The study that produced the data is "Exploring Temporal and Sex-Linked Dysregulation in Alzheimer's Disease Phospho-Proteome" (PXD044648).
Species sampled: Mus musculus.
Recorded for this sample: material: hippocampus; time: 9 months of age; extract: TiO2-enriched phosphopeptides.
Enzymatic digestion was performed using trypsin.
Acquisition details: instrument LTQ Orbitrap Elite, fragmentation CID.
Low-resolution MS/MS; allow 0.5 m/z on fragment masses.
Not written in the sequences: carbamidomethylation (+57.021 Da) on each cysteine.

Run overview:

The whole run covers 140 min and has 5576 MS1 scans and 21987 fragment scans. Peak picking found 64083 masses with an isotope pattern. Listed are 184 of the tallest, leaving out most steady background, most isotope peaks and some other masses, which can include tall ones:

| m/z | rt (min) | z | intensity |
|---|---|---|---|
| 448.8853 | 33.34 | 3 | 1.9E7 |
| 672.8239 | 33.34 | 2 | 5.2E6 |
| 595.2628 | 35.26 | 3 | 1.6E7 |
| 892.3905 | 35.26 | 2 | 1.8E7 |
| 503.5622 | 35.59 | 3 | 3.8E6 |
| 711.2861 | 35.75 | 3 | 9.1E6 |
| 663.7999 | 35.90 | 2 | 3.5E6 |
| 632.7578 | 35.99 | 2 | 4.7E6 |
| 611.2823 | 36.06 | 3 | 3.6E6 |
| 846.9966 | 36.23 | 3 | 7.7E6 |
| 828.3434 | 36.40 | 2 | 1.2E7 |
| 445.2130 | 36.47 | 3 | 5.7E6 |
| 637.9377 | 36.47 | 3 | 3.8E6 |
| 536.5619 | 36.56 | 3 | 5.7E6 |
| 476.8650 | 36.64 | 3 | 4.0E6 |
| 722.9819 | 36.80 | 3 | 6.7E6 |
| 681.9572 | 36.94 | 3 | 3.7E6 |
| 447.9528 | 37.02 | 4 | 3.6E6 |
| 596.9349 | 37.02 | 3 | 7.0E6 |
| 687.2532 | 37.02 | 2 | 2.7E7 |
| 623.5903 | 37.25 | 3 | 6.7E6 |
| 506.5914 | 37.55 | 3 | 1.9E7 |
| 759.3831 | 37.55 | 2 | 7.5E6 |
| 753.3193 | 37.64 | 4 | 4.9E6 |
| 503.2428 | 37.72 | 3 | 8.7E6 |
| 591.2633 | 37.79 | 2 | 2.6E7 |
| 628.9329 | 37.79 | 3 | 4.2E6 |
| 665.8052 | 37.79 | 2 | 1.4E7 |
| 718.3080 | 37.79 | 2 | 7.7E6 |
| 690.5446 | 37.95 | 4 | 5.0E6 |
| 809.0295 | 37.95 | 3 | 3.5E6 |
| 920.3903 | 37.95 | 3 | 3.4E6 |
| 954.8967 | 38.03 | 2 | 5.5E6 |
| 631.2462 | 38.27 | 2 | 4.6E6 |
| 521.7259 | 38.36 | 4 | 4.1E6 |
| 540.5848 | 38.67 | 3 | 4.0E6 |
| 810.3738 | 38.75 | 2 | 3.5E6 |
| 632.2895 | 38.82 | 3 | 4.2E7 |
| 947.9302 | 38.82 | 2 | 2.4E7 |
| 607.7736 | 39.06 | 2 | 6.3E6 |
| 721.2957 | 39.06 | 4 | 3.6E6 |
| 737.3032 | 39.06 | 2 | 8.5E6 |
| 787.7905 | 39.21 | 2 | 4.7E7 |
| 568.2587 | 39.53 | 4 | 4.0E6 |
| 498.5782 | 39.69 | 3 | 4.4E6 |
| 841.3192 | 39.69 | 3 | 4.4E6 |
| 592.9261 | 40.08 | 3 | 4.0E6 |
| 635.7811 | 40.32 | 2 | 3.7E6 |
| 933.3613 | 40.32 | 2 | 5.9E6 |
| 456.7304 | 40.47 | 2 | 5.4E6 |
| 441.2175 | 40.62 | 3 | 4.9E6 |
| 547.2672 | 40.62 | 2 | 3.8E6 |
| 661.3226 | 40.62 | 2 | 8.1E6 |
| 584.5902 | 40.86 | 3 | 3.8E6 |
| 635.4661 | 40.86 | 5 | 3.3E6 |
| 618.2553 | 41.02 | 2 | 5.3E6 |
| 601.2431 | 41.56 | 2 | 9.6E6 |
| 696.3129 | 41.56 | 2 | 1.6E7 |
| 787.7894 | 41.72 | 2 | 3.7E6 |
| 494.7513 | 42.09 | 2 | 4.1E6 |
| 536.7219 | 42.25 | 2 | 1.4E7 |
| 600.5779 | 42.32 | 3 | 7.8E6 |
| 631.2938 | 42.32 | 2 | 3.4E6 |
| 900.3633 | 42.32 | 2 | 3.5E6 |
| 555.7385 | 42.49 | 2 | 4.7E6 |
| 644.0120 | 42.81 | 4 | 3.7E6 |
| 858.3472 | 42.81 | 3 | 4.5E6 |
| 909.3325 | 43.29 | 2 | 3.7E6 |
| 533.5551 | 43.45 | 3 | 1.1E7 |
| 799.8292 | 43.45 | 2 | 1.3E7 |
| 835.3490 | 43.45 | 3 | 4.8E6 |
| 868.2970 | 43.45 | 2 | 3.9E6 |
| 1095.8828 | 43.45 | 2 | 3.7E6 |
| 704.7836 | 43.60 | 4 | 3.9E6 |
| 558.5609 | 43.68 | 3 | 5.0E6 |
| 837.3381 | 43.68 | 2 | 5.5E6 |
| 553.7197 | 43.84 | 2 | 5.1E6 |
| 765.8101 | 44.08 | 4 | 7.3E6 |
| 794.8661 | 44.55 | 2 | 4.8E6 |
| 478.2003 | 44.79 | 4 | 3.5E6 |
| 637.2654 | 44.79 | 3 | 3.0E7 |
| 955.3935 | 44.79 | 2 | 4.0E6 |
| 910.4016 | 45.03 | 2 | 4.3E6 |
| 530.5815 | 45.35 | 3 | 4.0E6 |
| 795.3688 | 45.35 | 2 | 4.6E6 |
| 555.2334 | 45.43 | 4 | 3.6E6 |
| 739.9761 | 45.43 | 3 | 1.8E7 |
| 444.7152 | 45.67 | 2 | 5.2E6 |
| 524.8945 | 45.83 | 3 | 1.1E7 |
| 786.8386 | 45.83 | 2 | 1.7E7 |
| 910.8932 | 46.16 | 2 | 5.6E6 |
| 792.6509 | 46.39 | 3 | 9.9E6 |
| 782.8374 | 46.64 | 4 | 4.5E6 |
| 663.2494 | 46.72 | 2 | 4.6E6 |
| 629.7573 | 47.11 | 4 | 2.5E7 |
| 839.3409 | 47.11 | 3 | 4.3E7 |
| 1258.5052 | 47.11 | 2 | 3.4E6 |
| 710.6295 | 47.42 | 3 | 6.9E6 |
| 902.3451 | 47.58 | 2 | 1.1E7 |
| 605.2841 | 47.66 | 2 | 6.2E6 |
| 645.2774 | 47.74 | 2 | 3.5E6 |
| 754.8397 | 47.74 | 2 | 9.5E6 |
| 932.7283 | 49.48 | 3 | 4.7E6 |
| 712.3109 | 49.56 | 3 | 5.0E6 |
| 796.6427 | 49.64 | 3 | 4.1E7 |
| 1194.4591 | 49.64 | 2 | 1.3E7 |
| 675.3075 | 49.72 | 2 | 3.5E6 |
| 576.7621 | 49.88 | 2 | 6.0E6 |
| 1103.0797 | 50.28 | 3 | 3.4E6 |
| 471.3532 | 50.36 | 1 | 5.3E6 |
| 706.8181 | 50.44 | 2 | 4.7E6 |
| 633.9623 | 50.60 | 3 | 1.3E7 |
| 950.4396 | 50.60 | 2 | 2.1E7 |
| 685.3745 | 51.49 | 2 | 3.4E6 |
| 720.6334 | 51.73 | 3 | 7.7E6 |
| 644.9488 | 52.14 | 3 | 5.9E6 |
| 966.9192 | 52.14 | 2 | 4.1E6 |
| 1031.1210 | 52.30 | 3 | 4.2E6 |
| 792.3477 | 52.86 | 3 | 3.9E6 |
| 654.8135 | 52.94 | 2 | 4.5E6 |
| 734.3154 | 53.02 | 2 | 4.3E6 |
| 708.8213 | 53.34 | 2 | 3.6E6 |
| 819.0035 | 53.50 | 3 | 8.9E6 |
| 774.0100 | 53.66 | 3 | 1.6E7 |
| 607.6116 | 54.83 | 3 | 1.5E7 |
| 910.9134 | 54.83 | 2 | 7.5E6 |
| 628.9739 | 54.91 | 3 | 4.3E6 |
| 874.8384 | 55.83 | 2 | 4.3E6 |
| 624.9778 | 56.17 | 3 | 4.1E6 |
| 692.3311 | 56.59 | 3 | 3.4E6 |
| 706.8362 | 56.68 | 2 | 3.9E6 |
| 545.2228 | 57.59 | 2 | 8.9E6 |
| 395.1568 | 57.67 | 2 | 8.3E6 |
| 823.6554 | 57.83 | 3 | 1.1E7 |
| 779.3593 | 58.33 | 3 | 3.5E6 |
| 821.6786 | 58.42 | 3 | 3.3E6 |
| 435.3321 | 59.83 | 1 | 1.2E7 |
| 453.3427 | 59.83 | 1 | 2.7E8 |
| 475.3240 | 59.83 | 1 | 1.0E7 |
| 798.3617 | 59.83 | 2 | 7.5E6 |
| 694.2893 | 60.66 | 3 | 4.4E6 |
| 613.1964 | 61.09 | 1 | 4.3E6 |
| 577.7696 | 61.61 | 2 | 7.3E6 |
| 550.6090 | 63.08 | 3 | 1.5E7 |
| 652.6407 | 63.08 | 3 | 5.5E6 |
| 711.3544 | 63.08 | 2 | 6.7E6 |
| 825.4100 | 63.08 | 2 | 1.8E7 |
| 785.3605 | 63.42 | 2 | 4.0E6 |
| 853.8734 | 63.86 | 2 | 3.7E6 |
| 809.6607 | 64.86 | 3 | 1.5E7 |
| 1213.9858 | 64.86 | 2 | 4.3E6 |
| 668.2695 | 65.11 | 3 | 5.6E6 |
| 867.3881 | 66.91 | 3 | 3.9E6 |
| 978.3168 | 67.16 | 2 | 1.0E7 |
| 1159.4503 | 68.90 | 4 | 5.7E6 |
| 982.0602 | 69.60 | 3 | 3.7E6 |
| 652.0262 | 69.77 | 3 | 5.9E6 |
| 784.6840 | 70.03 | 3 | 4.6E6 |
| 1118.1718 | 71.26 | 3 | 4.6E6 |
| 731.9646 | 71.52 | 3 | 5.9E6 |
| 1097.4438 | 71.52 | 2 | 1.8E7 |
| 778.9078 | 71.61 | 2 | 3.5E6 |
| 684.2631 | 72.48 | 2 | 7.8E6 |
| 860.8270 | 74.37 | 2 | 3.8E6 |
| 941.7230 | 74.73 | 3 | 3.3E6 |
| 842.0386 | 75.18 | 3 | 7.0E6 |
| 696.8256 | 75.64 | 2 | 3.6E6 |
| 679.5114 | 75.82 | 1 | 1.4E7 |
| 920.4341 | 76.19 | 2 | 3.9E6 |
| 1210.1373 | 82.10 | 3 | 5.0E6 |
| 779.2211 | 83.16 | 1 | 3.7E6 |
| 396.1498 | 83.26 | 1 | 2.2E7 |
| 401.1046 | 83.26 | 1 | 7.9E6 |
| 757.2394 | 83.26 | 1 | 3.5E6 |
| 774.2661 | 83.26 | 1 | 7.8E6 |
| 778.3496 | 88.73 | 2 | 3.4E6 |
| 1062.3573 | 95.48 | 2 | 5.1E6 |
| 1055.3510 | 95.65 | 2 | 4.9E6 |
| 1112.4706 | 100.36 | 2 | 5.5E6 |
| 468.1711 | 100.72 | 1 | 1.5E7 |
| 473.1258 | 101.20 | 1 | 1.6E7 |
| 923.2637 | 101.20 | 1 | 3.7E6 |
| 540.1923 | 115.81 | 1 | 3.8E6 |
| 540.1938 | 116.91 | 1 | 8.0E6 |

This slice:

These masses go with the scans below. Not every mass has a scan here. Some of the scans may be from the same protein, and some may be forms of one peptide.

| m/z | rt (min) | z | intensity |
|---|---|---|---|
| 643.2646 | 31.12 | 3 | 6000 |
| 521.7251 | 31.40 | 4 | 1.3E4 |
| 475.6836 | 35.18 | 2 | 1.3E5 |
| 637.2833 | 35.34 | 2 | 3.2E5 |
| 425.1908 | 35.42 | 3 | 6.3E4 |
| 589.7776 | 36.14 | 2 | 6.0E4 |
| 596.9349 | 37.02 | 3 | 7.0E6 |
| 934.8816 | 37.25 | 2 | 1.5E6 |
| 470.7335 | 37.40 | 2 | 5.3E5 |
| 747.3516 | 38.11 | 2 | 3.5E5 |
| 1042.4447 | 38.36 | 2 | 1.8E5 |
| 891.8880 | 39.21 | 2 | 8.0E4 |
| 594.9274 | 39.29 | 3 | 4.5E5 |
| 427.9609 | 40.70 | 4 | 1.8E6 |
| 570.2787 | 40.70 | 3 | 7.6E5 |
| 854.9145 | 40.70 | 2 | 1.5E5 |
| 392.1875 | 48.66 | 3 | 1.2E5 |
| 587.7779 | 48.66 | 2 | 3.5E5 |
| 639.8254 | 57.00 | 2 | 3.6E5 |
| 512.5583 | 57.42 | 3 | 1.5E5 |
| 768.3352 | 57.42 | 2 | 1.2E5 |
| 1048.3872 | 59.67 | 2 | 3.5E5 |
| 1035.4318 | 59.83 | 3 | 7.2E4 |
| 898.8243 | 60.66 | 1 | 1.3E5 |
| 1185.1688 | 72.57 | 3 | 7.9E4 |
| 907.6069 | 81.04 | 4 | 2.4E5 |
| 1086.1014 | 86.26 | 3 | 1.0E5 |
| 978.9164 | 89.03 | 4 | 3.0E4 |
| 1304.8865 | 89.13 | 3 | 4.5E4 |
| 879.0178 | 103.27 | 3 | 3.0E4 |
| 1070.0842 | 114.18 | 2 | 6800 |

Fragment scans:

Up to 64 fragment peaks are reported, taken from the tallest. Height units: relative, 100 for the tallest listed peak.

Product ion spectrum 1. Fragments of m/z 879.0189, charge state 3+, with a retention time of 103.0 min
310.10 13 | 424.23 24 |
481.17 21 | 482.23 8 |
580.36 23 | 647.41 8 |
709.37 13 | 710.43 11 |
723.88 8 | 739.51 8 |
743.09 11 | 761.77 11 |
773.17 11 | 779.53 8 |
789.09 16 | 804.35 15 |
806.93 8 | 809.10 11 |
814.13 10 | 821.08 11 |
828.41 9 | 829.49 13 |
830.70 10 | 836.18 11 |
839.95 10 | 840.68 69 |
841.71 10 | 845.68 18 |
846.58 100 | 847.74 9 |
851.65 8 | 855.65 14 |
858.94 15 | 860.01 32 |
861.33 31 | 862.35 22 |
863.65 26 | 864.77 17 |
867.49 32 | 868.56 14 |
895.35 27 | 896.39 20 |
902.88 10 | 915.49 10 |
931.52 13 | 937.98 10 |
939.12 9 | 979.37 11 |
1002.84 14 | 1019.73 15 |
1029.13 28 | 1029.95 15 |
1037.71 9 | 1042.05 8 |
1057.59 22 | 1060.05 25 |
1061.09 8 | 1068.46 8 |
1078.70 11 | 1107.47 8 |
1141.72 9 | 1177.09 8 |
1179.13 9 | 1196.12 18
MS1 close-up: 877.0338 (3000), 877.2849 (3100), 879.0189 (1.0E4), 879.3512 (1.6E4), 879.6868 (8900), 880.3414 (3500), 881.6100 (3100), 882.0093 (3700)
Interpretation: [+42.0106]-SGS[+79.9663]YDEASEEITDSFWEVGNYK 0.50; or [+42.0106]-S[+79.9663]GSYDEASEEITDSFWEVGNYK 0.45
Explained peaks (first sequence):
310.10  y2
424.23  y3
481.17  y4
482.23  y4 isotope
580.36  y5
647.41  b12-H3PO4²⁺
709.37  y6
743.09  b6-H2O
814.13  b7-H2O
846.58  precursor-H3PO4³⁺
858.94  y14²⁺
895.35  y7
902.88  y15²⁺
937.98  y16²⁺
979.37  b17-H3PO4²⁺
1029.13  b18-H3PO4²⁺
1057.59  b19-H3PO4²⁺
1060.05  y18²⁺
1141.72  y19²⁺
1177.09  b10
1196.12  b21-H3PO4²⁺

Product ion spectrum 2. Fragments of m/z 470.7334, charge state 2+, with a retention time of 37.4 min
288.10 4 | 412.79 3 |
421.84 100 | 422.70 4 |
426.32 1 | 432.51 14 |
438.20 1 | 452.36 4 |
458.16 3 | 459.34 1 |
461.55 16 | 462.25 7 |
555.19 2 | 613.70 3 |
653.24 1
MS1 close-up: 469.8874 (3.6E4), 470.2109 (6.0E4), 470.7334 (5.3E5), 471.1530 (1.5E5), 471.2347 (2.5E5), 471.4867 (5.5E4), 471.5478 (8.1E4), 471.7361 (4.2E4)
Interpretation: RTVS[+79.9663]EIR 0.60; or RT[+79.9663]VSEIR 0.30
Explained peaks (first sequence):
288.10  y2
421.84  precursor-H3PO4²⁺
426.32  b4-H3PO4
461.55  precursor-H2O²⁺
555.19  b5-H3PO4
653.24  b5

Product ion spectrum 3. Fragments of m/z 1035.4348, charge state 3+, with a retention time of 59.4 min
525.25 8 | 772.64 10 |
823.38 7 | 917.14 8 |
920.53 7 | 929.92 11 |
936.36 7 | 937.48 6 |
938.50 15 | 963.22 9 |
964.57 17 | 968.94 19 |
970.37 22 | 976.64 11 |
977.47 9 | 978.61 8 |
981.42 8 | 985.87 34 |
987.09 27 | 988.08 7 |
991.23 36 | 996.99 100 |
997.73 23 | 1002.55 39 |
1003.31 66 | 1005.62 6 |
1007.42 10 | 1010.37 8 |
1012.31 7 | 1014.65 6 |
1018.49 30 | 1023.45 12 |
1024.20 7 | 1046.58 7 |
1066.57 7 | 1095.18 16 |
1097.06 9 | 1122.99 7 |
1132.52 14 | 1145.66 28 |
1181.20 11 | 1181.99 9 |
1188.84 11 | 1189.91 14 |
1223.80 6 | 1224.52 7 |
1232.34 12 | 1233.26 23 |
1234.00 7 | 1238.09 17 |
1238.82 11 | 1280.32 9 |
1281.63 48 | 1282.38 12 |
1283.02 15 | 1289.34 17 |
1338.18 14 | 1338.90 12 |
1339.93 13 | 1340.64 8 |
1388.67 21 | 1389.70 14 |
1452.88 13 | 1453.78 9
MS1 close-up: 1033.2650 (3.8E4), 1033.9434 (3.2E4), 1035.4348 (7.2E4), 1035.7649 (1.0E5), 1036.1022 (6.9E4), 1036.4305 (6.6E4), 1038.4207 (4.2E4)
Interpretation: AEGATLSNATGAVESTSQAGDRGS[+79.9663]VS[+79.9663]SYDR 0.15; or AEGATLSNATGAVES[+79.9663]TSQAGDRGS[+79.9663]VSSYDR 0.15; or AEGATLSNATGAVESTS[+79.9663]QAGDRGS[+79.9663]VSSYDR 0.10; or AEGATLSNATGAVES[+79.9663]TS[+79.9663]QAGDRGSVSSYDR 0.05
Explained peaks (first sequence):
525.25  b6-H2O
936.36  y28-H3PO4³⁺
968.94  y28³⁺
981.42  y17²⁺
1002.55  precursor-H3PO4³⁺
1012.31  y8-H2O
1095.18  y20²⁺
1145.66  y21²⁺
1181.20  y22²⁺
1234.00  b26-H3PO4²⁺
1238.09  y23²⁺
1281.63  y24²⁺
1283.02  b26²⁺
1289.34  y25-H3PO4²⁺
1338.18  y25²⁺
1388.67  y26²⁺
1452.88  y28²⁺

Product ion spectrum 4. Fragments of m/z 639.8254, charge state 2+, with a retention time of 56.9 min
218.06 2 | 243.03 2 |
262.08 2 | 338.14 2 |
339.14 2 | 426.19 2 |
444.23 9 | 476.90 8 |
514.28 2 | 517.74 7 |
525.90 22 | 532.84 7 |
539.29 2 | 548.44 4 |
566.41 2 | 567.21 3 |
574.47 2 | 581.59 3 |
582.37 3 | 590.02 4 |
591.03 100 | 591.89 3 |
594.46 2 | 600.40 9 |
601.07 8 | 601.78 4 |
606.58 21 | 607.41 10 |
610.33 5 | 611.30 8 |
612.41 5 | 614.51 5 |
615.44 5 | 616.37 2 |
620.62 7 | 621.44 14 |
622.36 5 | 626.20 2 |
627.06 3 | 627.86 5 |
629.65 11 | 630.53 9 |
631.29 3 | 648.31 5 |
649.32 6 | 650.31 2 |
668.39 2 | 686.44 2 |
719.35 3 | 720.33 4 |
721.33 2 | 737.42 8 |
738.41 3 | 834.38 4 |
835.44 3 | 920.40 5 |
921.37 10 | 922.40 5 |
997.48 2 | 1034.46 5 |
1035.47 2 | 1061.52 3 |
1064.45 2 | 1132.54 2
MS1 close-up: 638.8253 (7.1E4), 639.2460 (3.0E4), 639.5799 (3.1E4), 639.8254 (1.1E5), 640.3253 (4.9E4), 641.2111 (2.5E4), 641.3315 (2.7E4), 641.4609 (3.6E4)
Interpretation: QVESFEDLRR 0.98
Explained peaks:
444.23  y3 or b4
591.03  b5
591.89  b5 isotope
720.33  b6
721.33  b6 isotope
920.40  a8
1034.46  y8-NH3
1035.47  y8-NH3 isotope
1132.54  y9-H2O

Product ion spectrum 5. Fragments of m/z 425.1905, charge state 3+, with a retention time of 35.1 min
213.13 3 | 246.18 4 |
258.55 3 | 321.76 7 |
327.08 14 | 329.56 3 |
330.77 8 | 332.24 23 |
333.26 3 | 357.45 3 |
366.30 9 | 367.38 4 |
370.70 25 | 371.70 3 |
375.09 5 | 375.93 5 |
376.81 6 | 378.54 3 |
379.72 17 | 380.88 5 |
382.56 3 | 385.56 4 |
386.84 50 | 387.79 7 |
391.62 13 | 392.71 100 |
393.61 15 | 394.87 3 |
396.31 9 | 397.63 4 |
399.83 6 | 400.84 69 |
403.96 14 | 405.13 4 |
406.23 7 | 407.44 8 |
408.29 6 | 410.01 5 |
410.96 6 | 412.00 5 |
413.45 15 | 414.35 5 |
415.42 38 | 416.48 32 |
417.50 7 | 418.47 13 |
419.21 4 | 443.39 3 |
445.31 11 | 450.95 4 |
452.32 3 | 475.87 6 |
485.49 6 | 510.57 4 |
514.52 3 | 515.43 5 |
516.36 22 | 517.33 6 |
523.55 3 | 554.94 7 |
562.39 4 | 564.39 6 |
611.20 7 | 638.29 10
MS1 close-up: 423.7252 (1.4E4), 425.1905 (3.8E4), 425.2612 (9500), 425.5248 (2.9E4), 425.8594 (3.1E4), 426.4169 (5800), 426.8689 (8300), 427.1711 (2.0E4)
Interpretation: RGS[+79.9663]ETM[+15.9949]AGAAVK 0.90; or RGSET[+79.9663]M[+15.9949]AGAAVK 0.05
Explained peaks (first sequence):
246.18  y2
330.77  b6-H3PO4²⁺
332.24  y7²⁺
366.30  b7-H3PO4²⁺
370.70  b6-H2O²⁺
379.72  b6²⁺
392.71  precursor-H3PO4³⁺
394.87  b8-H3PO4²⁺
415.42  b7²⁺
445.31  y5
516.36  y6
517.33  y6 isotope
611.20  b5

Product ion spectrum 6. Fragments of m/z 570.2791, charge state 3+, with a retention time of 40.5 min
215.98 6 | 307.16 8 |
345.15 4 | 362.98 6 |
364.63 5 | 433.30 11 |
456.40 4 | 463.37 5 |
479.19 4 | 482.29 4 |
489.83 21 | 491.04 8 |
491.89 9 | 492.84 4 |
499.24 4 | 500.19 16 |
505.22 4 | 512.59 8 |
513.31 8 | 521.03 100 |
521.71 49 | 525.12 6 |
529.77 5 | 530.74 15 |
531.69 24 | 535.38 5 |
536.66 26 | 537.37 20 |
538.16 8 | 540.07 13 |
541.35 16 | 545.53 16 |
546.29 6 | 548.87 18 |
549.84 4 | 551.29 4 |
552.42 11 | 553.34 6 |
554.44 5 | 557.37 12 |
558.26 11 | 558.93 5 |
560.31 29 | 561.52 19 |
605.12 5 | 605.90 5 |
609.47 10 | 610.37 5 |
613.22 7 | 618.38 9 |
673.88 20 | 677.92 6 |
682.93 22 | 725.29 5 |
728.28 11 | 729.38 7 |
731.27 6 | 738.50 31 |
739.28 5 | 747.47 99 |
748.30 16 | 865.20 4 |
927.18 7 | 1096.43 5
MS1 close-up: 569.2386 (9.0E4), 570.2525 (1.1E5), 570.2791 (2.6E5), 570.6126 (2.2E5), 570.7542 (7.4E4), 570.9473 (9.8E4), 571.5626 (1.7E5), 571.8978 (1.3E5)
Interpretation: SKEEQELHDIHSTR 0.99
Explained peaks:
307.16  y5²⁺
433.30  y7²⁺
489.83  y8²⁺
500.19  y4
512.59  b13³⁺
541.35  y13³⁺
548.87  b9²⁺
609.47  y10-H2O²⁺
613.22  y5
618.38  y10²⁺
673.88  b11²⁺ or y11-H2O²⁺
682.93  y11²⁺
728.28  y6
731.27  b6
738.50  y12-H2O²⁺
747.47  y12²⁺
1096.43  b9

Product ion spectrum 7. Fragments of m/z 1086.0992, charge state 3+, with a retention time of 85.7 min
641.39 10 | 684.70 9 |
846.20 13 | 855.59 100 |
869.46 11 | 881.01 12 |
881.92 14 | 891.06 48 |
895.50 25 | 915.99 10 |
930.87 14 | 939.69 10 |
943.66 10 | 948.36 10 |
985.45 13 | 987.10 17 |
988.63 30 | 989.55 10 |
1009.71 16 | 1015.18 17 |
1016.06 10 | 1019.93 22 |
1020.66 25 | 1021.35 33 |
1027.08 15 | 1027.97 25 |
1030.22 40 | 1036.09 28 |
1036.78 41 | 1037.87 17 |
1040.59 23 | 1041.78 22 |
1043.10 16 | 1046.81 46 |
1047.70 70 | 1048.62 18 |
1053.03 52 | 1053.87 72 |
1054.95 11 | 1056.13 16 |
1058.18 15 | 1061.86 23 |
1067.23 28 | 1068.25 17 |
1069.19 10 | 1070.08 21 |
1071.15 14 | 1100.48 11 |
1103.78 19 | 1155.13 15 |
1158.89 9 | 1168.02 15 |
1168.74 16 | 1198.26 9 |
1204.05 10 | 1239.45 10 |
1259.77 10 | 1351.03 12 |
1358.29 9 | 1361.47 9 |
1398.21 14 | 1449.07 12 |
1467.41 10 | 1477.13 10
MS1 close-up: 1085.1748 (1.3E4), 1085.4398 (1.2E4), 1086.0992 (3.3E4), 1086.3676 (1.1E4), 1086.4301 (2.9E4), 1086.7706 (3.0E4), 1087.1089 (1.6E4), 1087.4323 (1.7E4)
Interpretation: [+42.0106]-AS[+79.9663]ES[+79.9663]DTEEFYDAPEDVHLGTGYPVGSPGK 0.40; or [+42.0106]-ASES[+79.9663]DT[+79.9663]EEFYDAPEDVHLGTGYPVGSPGK 0.20; or [+42.0106]-AS[+79.9663]ESDT[+79.9663]EEFYDAPEDVHLGTGYPVGSPGK 0.20
Explained peaks (first sequence):
641.39  y7
855.59  y17²⁺
891.06  y18²⁺
948.36  y19²⁺
1030.22  y20²⁺
1053.87  precursor-H3PO4³⁺
1103.78  y21²⁺
1168.02  y22²⁺
1198.26  b9
1259.77  b22-H3PO4²⁺
1361.47  b10

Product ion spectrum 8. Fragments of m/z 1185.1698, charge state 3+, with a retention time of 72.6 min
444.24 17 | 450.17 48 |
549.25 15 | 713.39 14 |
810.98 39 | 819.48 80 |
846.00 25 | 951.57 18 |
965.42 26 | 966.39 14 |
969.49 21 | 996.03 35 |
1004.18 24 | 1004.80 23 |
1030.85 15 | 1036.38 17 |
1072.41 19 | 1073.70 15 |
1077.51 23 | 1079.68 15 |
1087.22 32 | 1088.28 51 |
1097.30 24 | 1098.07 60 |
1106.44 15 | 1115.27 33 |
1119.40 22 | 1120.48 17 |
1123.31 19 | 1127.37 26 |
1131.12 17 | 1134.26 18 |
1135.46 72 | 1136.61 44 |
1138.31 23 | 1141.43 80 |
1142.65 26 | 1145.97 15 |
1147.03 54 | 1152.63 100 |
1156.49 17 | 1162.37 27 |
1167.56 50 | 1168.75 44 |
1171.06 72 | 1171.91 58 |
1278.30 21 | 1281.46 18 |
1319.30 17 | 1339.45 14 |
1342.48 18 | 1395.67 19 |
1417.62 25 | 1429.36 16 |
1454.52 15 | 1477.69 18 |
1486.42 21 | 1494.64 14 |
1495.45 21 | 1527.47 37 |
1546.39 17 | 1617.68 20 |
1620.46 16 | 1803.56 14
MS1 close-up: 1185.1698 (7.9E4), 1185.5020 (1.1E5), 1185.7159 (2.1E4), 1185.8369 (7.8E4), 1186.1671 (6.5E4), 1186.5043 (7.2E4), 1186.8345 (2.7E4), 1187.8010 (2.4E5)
Interpretation: LSQTAS[+79.9663]EDSDVFGEADAIQNNGTSAEDTAVTDSK 0.30; or LSQTASEDS[+79.9663]DVFGEADAIQNNGTSAEDTAVTDSK 0.25; or LS[+79.9663]QTASEDSDVFGEADAIQNNGTSAEDTAVTDSK 0.25; or LSQT[+79.9663]ASEDSDVFGEADAIQNNGTSAEDTAVTDSK 0.10
Explained peaks (first sequence):
450.17  y4
549.25  y5
819.48  y16²⁺
965.42  y9
966.39  y9 isotope
1004.80  y20²⁺
1030.85  b20-H3PO4²⁺
1036.38  y10
1088.28  b21-H3PO4²⁺
1097.30  b10-NH3 or y22²⁺
1106.44  y11-NH3
1123.31  y11
1152.63  precursor-H3PO4³⁺
1156.49  b22-H2O²⁺
1171.06  y23²⁺
1278.30  y25²⁺
1281.46  y13
1342.48  b12-H2O
1395.67  y14
1417.62  b13
1454.52  b29-H3PO4²⁺
1527.47  y29²⁺
1546.39  b14
1617.68  b15
1803.56  b17

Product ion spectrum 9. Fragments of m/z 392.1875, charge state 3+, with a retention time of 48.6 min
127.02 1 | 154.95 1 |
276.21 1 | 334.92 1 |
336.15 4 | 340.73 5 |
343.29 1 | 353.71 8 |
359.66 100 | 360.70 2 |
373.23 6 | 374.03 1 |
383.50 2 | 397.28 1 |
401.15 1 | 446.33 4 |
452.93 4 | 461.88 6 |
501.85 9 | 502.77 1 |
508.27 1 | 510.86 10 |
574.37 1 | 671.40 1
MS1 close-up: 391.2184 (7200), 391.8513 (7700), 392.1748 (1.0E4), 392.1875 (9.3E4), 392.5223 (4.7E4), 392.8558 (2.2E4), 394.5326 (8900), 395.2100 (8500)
Interpretation: GPELVHVS[+79.9663]EK 0.90
Explained peaks:
359.66  precursor-H3PO4³⁺
373.23  y9³⁺
446.33  y7²⁺
461.88  y8-H3PO4²⁺
501.85  y8-H2O²⁺
510.86  y8²⁺

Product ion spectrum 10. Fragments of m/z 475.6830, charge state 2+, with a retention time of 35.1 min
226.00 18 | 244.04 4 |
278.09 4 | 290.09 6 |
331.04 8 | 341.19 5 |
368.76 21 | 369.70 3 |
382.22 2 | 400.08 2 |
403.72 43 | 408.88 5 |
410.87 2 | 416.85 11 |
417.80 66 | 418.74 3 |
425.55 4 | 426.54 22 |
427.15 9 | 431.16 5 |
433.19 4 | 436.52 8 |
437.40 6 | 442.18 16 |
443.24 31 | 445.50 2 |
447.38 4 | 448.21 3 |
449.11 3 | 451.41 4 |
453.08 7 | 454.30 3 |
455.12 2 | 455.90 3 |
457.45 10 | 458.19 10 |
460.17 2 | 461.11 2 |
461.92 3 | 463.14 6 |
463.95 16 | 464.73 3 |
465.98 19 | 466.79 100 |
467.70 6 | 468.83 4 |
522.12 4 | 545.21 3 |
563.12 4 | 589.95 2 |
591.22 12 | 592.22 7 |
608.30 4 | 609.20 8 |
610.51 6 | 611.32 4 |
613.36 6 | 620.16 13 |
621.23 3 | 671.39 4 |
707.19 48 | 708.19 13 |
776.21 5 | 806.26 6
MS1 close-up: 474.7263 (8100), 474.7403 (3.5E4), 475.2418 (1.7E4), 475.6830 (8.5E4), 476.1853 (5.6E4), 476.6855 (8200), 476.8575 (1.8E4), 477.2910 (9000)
Interpretation: GSVSS[+79.9663]YDR 0.98
Explained peaks:
226.00  b3-H2O
244.04  b3
290.09  y2
331.04  b4
400.08  b5-H3PO4
403.72  y6²⁺
426.54  precursor-H3PO4²⁺
453.08  y3
466.79  precursor-H2O²⁺
522.12  y4-H3PO4
563.12  b6-H3PO4
609.20  y5-H3PO4
620.16  y4
621.23  y4 isotope
707.19  y5
776.21  b7
806.26  y6

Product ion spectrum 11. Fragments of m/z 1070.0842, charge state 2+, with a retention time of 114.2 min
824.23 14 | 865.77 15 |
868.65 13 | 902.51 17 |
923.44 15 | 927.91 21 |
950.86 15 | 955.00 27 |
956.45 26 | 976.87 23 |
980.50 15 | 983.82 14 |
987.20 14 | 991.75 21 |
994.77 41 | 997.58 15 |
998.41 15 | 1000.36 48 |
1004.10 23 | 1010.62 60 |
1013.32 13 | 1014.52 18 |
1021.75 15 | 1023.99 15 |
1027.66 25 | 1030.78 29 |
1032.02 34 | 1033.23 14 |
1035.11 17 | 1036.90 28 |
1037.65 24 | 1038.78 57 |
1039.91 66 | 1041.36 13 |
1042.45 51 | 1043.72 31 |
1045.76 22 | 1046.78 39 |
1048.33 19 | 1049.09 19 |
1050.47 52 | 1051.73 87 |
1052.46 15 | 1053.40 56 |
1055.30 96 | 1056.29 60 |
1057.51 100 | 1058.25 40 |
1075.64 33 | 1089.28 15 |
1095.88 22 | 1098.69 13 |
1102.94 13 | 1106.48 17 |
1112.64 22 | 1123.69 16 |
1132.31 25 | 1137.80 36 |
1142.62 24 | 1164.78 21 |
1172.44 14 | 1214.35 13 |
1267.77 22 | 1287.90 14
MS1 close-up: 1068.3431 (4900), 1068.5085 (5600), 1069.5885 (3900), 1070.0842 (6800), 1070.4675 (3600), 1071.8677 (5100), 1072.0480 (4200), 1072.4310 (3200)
Interpretation: no confident match

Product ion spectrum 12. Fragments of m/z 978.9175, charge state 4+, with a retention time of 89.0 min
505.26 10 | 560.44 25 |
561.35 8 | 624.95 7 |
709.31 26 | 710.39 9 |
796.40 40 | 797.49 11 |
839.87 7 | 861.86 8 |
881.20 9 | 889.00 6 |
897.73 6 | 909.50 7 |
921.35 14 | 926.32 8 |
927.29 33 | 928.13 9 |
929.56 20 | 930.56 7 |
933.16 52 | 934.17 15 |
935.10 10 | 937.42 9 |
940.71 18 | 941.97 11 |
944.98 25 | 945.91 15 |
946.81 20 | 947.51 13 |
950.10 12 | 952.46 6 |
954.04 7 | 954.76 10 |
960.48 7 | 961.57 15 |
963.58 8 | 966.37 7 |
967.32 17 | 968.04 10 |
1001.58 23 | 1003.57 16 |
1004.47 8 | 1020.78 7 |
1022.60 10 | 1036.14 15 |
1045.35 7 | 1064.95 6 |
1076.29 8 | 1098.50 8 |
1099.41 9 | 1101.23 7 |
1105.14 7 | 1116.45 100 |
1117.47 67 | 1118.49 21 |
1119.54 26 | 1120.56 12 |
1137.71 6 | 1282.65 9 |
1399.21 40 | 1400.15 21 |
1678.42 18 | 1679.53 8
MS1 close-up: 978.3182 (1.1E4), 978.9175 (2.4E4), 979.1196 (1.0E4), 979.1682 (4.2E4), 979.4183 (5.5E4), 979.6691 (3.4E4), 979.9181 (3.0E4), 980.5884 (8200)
Interpretation: LPQSGSQSSMIPS[+79.9663]PPEDDEEEDNDEPLLSGFGDVSK 0.90
Explained peaks:
505.26  y5
560.44  y11²⁺
624.95  y12²⁺
709.31  y7
710.39  y7 isotope
796.40  y8
797.49  y8 isotope
909.50  y9
954.76  precursor-H3PO4⁴⁺
967.32  b18²⁺
1003.57  b10
1004.47  b10 isotope
1022.60  y10
1098.50  b11-H2O
1099.41  b11-NH3
1116.45  b11
1117.47  b11 isotope
1119.54  y11
1120.56  y11 isotope
1282.65  b13-H3PO4
1399.21  y25²⁺

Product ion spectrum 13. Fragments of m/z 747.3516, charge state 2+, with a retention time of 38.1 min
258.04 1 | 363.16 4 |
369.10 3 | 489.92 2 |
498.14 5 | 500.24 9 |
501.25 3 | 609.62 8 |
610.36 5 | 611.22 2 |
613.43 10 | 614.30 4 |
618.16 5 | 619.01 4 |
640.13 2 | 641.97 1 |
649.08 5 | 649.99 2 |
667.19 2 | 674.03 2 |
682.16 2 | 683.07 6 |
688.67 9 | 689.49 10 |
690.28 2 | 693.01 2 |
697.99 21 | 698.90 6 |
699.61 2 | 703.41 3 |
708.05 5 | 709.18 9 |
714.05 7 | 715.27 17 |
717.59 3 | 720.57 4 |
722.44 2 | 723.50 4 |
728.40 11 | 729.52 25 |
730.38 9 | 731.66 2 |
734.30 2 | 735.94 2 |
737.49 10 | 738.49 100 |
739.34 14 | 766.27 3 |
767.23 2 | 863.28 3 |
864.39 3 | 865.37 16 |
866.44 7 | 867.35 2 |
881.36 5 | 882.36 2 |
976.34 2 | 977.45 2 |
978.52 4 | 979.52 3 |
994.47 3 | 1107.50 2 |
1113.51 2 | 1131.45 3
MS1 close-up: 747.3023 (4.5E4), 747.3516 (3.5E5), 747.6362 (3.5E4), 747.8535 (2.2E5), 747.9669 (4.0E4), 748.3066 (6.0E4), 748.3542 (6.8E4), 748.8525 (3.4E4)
Compared with scan 6, the neutral mass is about 215.13 Da lighter. Shared peaks include scan 6's y4, y5 and y6. Moved by the same mass: scan 6's b9 to 881.36 (b7 here).
Interpretation: EEQELHDIHSTR 0.99
Explained peaks:
363.16  y3
369.10  b3-H2O
498.14  b4-H2O
500.24  y4
501.25  y4 isotope
613.43  y5
614.30  y5 isotope
728.40  y6
738.49  precursor-H2O²⁺
766.27  b6
767.23  b6 isotope
863.28  b7-H2O
865.37  y7
866.44  y7 isotope
881.36  b7
882.36  b7 isotope
978.52  y8
979.52  y8 isotope
994.47  b8
1107.50  y9
1113.51  b9-H2O
1131.45  b9

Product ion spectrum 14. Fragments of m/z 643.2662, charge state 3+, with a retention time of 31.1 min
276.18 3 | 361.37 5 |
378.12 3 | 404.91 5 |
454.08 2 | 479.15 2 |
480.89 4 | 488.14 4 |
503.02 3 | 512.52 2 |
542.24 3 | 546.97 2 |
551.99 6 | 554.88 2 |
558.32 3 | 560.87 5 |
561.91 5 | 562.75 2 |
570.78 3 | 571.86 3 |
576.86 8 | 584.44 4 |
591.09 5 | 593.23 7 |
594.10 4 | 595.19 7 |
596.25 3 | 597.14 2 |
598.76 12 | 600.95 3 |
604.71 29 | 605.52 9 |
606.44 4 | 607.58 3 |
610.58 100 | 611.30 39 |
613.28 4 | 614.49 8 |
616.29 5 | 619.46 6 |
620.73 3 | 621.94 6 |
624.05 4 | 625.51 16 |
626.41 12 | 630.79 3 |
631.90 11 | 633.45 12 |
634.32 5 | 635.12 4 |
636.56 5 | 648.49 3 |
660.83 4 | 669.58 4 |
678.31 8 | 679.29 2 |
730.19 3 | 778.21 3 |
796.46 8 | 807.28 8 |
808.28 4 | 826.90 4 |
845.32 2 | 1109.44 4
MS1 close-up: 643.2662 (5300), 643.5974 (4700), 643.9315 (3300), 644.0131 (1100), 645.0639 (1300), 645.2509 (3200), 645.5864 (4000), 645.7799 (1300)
Interpretation: THS[+79.9663]REQSSQESGEETR 0.70; or THSREQSS[+79.9663]QESGEETR 0.15; or THSREQS[+79.9663]SQESGEETR 0.10
Explained peaks (first sequence):
561.91  b4
562.75  b4 isotope
576.86  b10-H3PO4²⁺
591.09  y5
593.23  b5-H3PO4
594.10  b5-H3PO4 isotope
610.58  precursor-H3PO4³⁺
625.51  b10²⁺
796.46  y14-H3PO4²⁺
807.28  y7
845.32  y14²⁺
1109.44  y10

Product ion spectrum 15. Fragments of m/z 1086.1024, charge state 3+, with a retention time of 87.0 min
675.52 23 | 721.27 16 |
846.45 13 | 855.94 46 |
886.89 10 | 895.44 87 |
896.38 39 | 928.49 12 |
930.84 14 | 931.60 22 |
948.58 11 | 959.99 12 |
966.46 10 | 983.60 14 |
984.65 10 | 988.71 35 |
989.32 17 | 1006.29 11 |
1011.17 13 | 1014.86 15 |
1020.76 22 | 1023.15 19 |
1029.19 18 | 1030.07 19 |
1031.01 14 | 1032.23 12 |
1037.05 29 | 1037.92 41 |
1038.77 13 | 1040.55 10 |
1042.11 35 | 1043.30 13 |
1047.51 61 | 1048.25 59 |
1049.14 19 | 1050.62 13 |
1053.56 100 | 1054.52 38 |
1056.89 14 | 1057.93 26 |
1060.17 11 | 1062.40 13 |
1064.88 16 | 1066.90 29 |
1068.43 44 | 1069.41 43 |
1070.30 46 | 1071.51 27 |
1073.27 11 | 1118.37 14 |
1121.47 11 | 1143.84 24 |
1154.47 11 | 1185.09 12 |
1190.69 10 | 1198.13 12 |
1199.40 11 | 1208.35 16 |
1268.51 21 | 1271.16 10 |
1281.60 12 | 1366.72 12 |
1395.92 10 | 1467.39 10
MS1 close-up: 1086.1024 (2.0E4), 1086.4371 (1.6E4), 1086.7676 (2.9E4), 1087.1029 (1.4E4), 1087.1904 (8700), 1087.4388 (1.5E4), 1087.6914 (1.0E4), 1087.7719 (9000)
Interpretation: [+42.0106]-ASES[+79.9663]DTEEFYDAPEDVHLGTGYPVGS[+79.9663]PGK 0.40; or [+42.0106]-AS[+79.9663]ESDTEEFYDAPEDVHLGTGYPVGS[+79.9663]PGK 0.35; or [+42.0106]-ASESDT[+79.9663]EEFYDAPEDVHLGTGYPVGS[+79.9663]PGK 0.15
Explained peaks (first sequence):
721.27  y7
855.94  b15-H3PO4²⁺
895.44  y17²⁺
930.84  y18²⁺
988.71  y19²⁺
1023.15  b17²⁺
1053.56  precursor-H3PO4³⁺
1070.30  y20²⁺
1118.37  b9
1143.84  y21²⁺
1208.35  y22²⁺
1268.51  b22²⁺ or b23-H3PO4²⁺
1281.60  b10
1366.72  b24²⁺
1467.39  b12

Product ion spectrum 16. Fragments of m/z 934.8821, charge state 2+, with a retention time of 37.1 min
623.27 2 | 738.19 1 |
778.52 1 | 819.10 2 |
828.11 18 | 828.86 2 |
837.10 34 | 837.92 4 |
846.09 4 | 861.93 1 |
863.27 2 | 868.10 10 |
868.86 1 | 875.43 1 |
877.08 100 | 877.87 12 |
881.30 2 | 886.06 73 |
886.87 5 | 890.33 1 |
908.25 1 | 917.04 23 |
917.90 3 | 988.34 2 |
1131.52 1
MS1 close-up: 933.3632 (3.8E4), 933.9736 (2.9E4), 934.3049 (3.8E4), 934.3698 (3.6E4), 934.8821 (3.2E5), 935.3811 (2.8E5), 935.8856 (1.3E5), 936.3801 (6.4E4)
Interpretation: EEQELHDIHS[+79.9663]TRS[+79.9663]K 0.45; or EEQELHDIHST[+79.9663]RS[+79.9663]K 0.20; or EEQELHDIHS[+79.9663]T[+79.9663]RSK 0.20
Explained peaks (first sequence):
738.19  y5
881.30  b7
886.06  precursor-H3PO4²⁺
890.33  y7-H3PO4

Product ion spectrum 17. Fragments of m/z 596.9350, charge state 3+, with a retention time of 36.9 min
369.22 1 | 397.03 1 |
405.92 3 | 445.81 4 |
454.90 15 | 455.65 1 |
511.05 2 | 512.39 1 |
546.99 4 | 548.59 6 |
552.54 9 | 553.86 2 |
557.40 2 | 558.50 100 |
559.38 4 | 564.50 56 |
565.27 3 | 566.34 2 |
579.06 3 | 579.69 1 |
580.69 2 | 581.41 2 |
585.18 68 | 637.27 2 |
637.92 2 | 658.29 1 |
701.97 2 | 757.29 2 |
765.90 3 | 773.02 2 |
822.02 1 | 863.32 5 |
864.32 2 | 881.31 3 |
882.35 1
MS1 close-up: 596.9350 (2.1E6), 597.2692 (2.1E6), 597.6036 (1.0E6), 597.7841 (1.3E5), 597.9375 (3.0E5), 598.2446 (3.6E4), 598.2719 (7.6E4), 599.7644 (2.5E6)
Interpretation: EEQELHDIHSTRS[+79.9663]K 0.45; or EEQELHDIHS[+79.9663]TRSK 0.30; or EEQELHDIHST[+79.9663]RSK 0.20
Explained peaks (first sequence):
405.92  y7-H3PO4²⁺
445.81  y7-H2O²⁺
454.90  y7²⁺
557.40  b9-H2O²⁺
564.50  precursor-H3PO4³⁺
765.90  y12²⁺
863.32  b7-H2O
864.32  b7-H2O isotope
881.31  b7
882.35  b7 isotope

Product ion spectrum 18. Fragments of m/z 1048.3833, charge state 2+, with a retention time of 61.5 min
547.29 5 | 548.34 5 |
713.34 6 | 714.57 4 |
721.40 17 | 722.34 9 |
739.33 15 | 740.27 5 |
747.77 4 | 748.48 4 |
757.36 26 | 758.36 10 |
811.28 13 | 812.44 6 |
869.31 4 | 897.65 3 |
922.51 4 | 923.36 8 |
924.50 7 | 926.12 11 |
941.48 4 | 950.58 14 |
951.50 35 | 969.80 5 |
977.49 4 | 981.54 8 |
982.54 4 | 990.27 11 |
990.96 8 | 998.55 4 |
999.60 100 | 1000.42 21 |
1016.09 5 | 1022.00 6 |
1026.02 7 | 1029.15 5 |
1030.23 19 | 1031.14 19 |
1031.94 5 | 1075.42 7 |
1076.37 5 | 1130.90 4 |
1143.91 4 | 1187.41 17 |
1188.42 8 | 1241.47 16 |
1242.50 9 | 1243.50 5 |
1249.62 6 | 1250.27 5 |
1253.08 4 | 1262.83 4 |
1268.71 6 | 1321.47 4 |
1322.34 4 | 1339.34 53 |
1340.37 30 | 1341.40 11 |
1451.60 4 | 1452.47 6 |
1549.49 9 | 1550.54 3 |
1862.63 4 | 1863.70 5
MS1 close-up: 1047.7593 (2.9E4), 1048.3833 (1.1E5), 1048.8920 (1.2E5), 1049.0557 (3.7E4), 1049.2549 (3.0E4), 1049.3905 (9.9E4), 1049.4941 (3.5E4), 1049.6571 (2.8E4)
Interpretation: none found

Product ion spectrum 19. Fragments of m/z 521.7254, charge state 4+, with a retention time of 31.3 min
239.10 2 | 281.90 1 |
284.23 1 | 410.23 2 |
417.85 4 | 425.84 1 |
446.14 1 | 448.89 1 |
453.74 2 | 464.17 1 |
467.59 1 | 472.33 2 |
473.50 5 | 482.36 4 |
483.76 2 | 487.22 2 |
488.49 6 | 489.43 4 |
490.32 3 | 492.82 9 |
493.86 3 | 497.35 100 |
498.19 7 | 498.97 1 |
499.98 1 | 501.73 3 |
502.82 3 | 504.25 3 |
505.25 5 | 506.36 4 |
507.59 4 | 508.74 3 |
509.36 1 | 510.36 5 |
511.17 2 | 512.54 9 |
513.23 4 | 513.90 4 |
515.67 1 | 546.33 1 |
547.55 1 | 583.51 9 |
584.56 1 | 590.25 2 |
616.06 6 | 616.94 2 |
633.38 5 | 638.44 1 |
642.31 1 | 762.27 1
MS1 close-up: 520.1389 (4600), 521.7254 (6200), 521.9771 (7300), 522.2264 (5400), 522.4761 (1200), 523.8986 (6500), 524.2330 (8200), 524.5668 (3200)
Interpretation: THS[+79.9663]REQSSQESGEETRR 0.85; or T[+79.9663]HSREQSSQESGEETRR 0.15
Explained peaks (first sequence):
482.36  y8²⁺
512.54  b9-H3PO4²⁺
583.51  y15-H3PO4³⁺
633.38  y11²⁺

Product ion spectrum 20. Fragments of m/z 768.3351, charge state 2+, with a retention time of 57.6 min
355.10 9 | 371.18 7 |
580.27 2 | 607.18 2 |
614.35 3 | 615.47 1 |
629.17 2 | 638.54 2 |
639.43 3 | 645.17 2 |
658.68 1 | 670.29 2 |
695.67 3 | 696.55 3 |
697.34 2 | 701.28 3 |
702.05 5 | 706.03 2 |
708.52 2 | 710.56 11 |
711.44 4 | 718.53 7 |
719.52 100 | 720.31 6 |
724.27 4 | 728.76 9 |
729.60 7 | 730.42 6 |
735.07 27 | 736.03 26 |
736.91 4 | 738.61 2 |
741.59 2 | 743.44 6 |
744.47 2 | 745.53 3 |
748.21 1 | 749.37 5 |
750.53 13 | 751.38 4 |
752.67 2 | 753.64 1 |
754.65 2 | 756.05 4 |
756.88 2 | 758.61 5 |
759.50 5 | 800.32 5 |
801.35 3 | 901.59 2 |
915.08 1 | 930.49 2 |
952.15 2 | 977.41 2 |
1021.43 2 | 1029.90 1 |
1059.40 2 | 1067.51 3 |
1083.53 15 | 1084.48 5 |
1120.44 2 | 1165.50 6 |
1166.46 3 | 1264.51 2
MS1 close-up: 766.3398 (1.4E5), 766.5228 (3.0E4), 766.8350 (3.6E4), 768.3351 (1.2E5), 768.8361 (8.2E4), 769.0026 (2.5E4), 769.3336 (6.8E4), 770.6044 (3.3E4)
Interpretation: RES[+79.9663]PGEWGADVPR 0.99
Explained peaks:
355.10  b3-H3PO4
371.18  y3
614.35  y6
615.47  y6 isotope
719.52  precursor-H3PO4²⁺
800.32  y7
801.35  y7 isotope
1067.51  b10-H3PO4
1083.53  y10
1084.48  y10 isotope
1165.50  b10

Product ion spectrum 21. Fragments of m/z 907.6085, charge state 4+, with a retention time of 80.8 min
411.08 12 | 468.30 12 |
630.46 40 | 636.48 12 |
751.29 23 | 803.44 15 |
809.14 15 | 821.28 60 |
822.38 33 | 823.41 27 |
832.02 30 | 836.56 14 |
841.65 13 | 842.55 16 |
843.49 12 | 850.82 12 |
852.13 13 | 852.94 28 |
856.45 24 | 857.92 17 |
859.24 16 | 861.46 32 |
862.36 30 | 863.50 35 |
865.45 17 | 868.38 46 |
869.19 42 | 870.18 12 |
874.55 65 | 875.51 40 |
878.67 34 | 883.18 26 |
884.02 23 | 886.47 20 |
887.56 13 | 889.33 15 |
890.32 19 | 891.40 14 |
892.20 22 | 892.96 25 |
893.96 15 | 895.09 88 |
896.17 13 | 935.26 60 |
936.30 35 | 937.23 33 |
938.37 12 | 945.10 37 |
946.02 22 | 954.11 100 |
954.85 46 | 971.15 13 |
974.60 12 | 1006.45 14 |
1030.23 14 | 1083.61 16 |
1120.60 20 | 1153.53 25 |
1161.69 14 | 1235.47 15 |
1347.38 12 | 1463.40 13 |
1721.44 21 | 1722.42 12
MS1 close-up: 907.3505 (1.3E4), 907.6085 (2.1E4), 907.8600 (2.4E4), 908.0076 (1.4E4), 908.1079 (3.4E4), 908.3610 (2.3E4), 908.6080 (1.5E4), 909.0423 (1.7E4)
Interpretation: GQTYATEWS[+79.9663]DDESGNPFGGNEANGGANPFEDDAK 0.50; or GQTYATEWSDDES[+79.9663]GNPFGGNEANGGANPFEDDAK 0.20; or GQTY[+79.9663]ATEWSDDESGNPFGGNEANGGANPFEDDAK 0.10
Explained peaks (first sequence):
411.08  y7²⁺
468.30  y8²⁺
751.29  b7
821.28  y7
822.38  y7 isotope
832.02  y17²⁺
883.18  precursor-H3PO4⁴⁺
935.26  y8
936.30  y8 isotope
954.11  y19²⁺
1006.45  y9 or b9-H3PO4
1120.60  y11
1161.69  b21²⁺
1347.38  b26²⁺
1463.40  b12
1721.44  b15
1722.42  b15 isotope

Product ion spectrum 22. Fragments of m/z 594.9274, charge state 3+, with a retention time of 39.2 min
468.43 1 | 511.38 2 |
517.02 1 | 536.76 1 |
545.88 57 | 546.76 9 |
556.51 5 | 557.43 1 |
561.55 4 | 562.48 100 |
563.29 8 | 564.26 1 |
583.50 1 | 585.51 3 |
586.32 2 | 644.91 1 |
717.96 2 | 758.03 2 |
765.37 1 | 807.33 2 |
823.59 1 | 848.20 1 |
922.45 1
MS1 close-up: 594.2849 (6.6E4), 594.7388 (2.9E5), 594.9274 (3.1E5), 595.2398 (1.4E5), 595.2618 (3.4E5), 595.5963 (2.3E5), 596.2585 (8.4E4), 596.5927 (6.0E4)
Interpretation: HIEDS[+79.9663]GEKPNTFSNK 0.95
Explained peaks:
561.55  y10²⁺
562.48  precursor-H3PO4³⁺
585.51  b10-H2O²⁺

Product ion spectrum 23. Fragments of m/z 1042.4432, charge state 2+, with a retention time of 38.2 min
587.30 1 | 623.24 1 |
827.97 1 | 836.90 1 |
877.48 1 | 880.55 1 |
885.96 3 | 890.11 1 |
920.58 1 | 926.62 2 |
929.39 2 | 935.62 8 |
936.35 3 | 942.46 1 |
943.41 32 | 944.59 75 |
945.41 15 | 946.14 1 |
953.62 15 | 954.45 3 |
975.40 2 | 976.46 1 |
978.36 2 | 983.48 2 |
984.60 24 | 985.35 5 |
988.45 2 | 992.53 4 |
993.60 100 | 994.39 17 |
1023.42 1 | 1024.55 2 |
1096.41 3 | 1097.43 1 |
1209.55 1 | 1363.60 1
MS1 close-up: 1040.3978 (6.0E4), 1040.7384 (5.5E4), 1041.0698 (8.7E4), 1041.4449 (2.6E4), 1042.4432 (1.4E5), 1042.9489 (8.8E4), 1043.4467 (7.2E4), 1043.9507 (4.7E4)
Interpretation: SKEEQELHDIHS[+79.9663]TRS[+79.9663]K 0.40; or SKEEQELHDIHS[+79.9663]T[+79.9663]RSK 0.30; or SKEEQELHDIHST[+79.9663]RS[+79.9663]K 0.15
Explained peaks (first sequence):
993.60  precursor-H3PO4²⁺
1096.41  b9
1097.43  b9 isotope

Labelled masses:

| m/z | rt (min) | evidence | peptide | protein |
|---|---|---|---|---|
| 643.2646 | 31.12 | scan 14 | THS[+79.9663]REQSSQESGEETR (site uncertain) | Chgb |
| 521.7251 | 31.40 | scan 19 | THS[+79.9663]REQSSQESGEETRR (site uncertain) | Chgb |
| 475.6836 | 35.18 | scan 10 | GSVSS[+79.9663]YDR | Pacsin1 |
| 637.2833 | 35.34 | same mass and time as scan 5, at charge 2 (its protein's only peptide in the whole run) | RGS[+79.9663]ETM[+15.9949]AGAAVK (site uncertain) | Naxe (rests on one peptide) |
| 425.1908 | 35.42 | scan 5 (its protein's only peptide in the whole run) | RGS[+79.9663]ETM[+15.9949]AGAAVK (site uncertain) | Naxe (rests on one peptide) |
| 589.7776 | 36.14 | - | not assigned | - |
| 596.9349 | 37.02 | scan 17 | EEQELHDIHSTRS[+79.9663]K (site uncertain) | Gpm6a |
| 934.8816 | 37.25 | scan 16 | EEQELHDIHS[+79.9663]TRS[+79.9663]K (site uncertain) | Gpm6a |
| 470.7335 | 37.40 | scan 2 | RTVS[+79.9663]EIR (site uncertain) | Atp8a1 |
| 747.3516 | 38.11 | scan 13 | EEQELHDIHSTR | Gpm6a |
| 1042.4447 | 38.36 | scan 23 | SKEEQELHDIHS[+79.9663]TRS[+79.9663]K (site uncertain) | Gpm6a |
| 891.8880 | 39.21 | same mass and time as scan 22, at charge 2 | HIEDS[+79.9663]GEKPNTFSNK | Chgb |
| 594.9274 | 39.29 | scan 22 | HIEDS[+79.9663]GEKPNTFSNK | Chgb |
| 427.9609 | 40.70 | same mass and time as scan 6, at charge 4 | SKEEQELHDIHSTR | Gpm6a |
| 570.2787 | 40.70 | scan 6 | SKEEQELHDIHSTR | Gpm6a |
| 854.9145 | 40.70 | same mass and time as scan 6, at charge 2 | SKEEQELHDIHSTR | Gpm6a |
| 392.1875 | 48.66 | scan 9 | GPELVHVS[+79.9663]EK | Dlg2 (or a close relative) |
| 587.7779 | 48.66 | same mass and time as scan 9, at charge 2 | GPELVHVS[+79.9663]EK | Dlg2 (or a close relative) |
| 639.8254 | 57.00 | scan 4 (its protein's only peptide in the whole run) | QVESFEDLRR | Thoc2 (rests on one peptide) |
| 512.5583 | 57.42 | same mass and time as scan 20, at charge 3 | RES[+79.9663]PGEWGADVPR | Lmtk3 |
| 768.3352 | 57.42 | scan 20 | RES[+79.9663]PGEWGADVPR | Lmtk3 |
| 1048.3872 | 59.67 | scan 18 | not assigned | - |
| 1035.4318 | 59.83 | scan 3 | AEGATLSNATGAVESTSQAGDRGS[+79.9663]VS[+79.9663]SYDR (only a guess) | Pacsin1, if the peptide is right |
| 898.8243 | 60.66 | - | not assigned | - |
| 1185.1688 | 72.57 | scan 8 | LSQTAS[+79.9663]EDSDVFGEADAIQNNGTSAEDTAVTDSK (site uncertain) | Mbp |
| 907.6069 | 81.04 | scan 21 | GQTYATEWS[+79.9663]DDESGNPFGGNEANGGANPFEDDAK (site uncertain) | Pacsin1 |
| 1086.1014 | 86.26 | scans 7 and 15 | [+42.0106]-AS[+79.9663]ES[+79.9663]DTEEFYDAPEDVHLGTGYPVGSPGK (site uncertain) | Wdr44 |
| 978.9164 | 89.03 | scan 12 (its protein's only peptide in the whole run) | LPQSGSQSSMIPS[+79.9663]PPEDDEEEDNDEPLLSGFGDVSK | Rabgap1 (rests on one peptide) |
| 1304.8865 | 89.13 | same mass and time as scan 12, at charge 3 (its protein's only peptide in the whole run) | LPQSGSQSSMIPS[+79.9663]PPEDDEEEDNDEPLLSGFGDVSK | Rabgap1 (rests on one peptide) |
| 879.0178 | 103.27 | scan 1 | [+42.0106]-SGS[+79.9663]YDEASEEITDSFWEVGNYK (site uncertain) | Pacsin1 |
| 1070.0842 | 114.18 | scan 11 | not assigned | - |

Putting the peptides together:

- Scans 1, 10 and 21: 3 peptides of Protein kinase C and casein kinase substrate in neurons protein 1 (Pacsin1, Q61644). These scans cover residues 2-23 and 342-383 of its 441 residues. Scan 3 may belong here too.
- Scans 6, 13, 16, 17 and 23: 4 peptides of Neuronal membrane glycoprotein M6-a (Gpm6a, P35802). These scans cover residues 256-271 of its 278 residues.
- Scans 14, 19 and 22: 3 peptides of Secretogranin-1 (Chgb, P16014). These scans cover residues 186-200 and 227-243 of its 677 residues.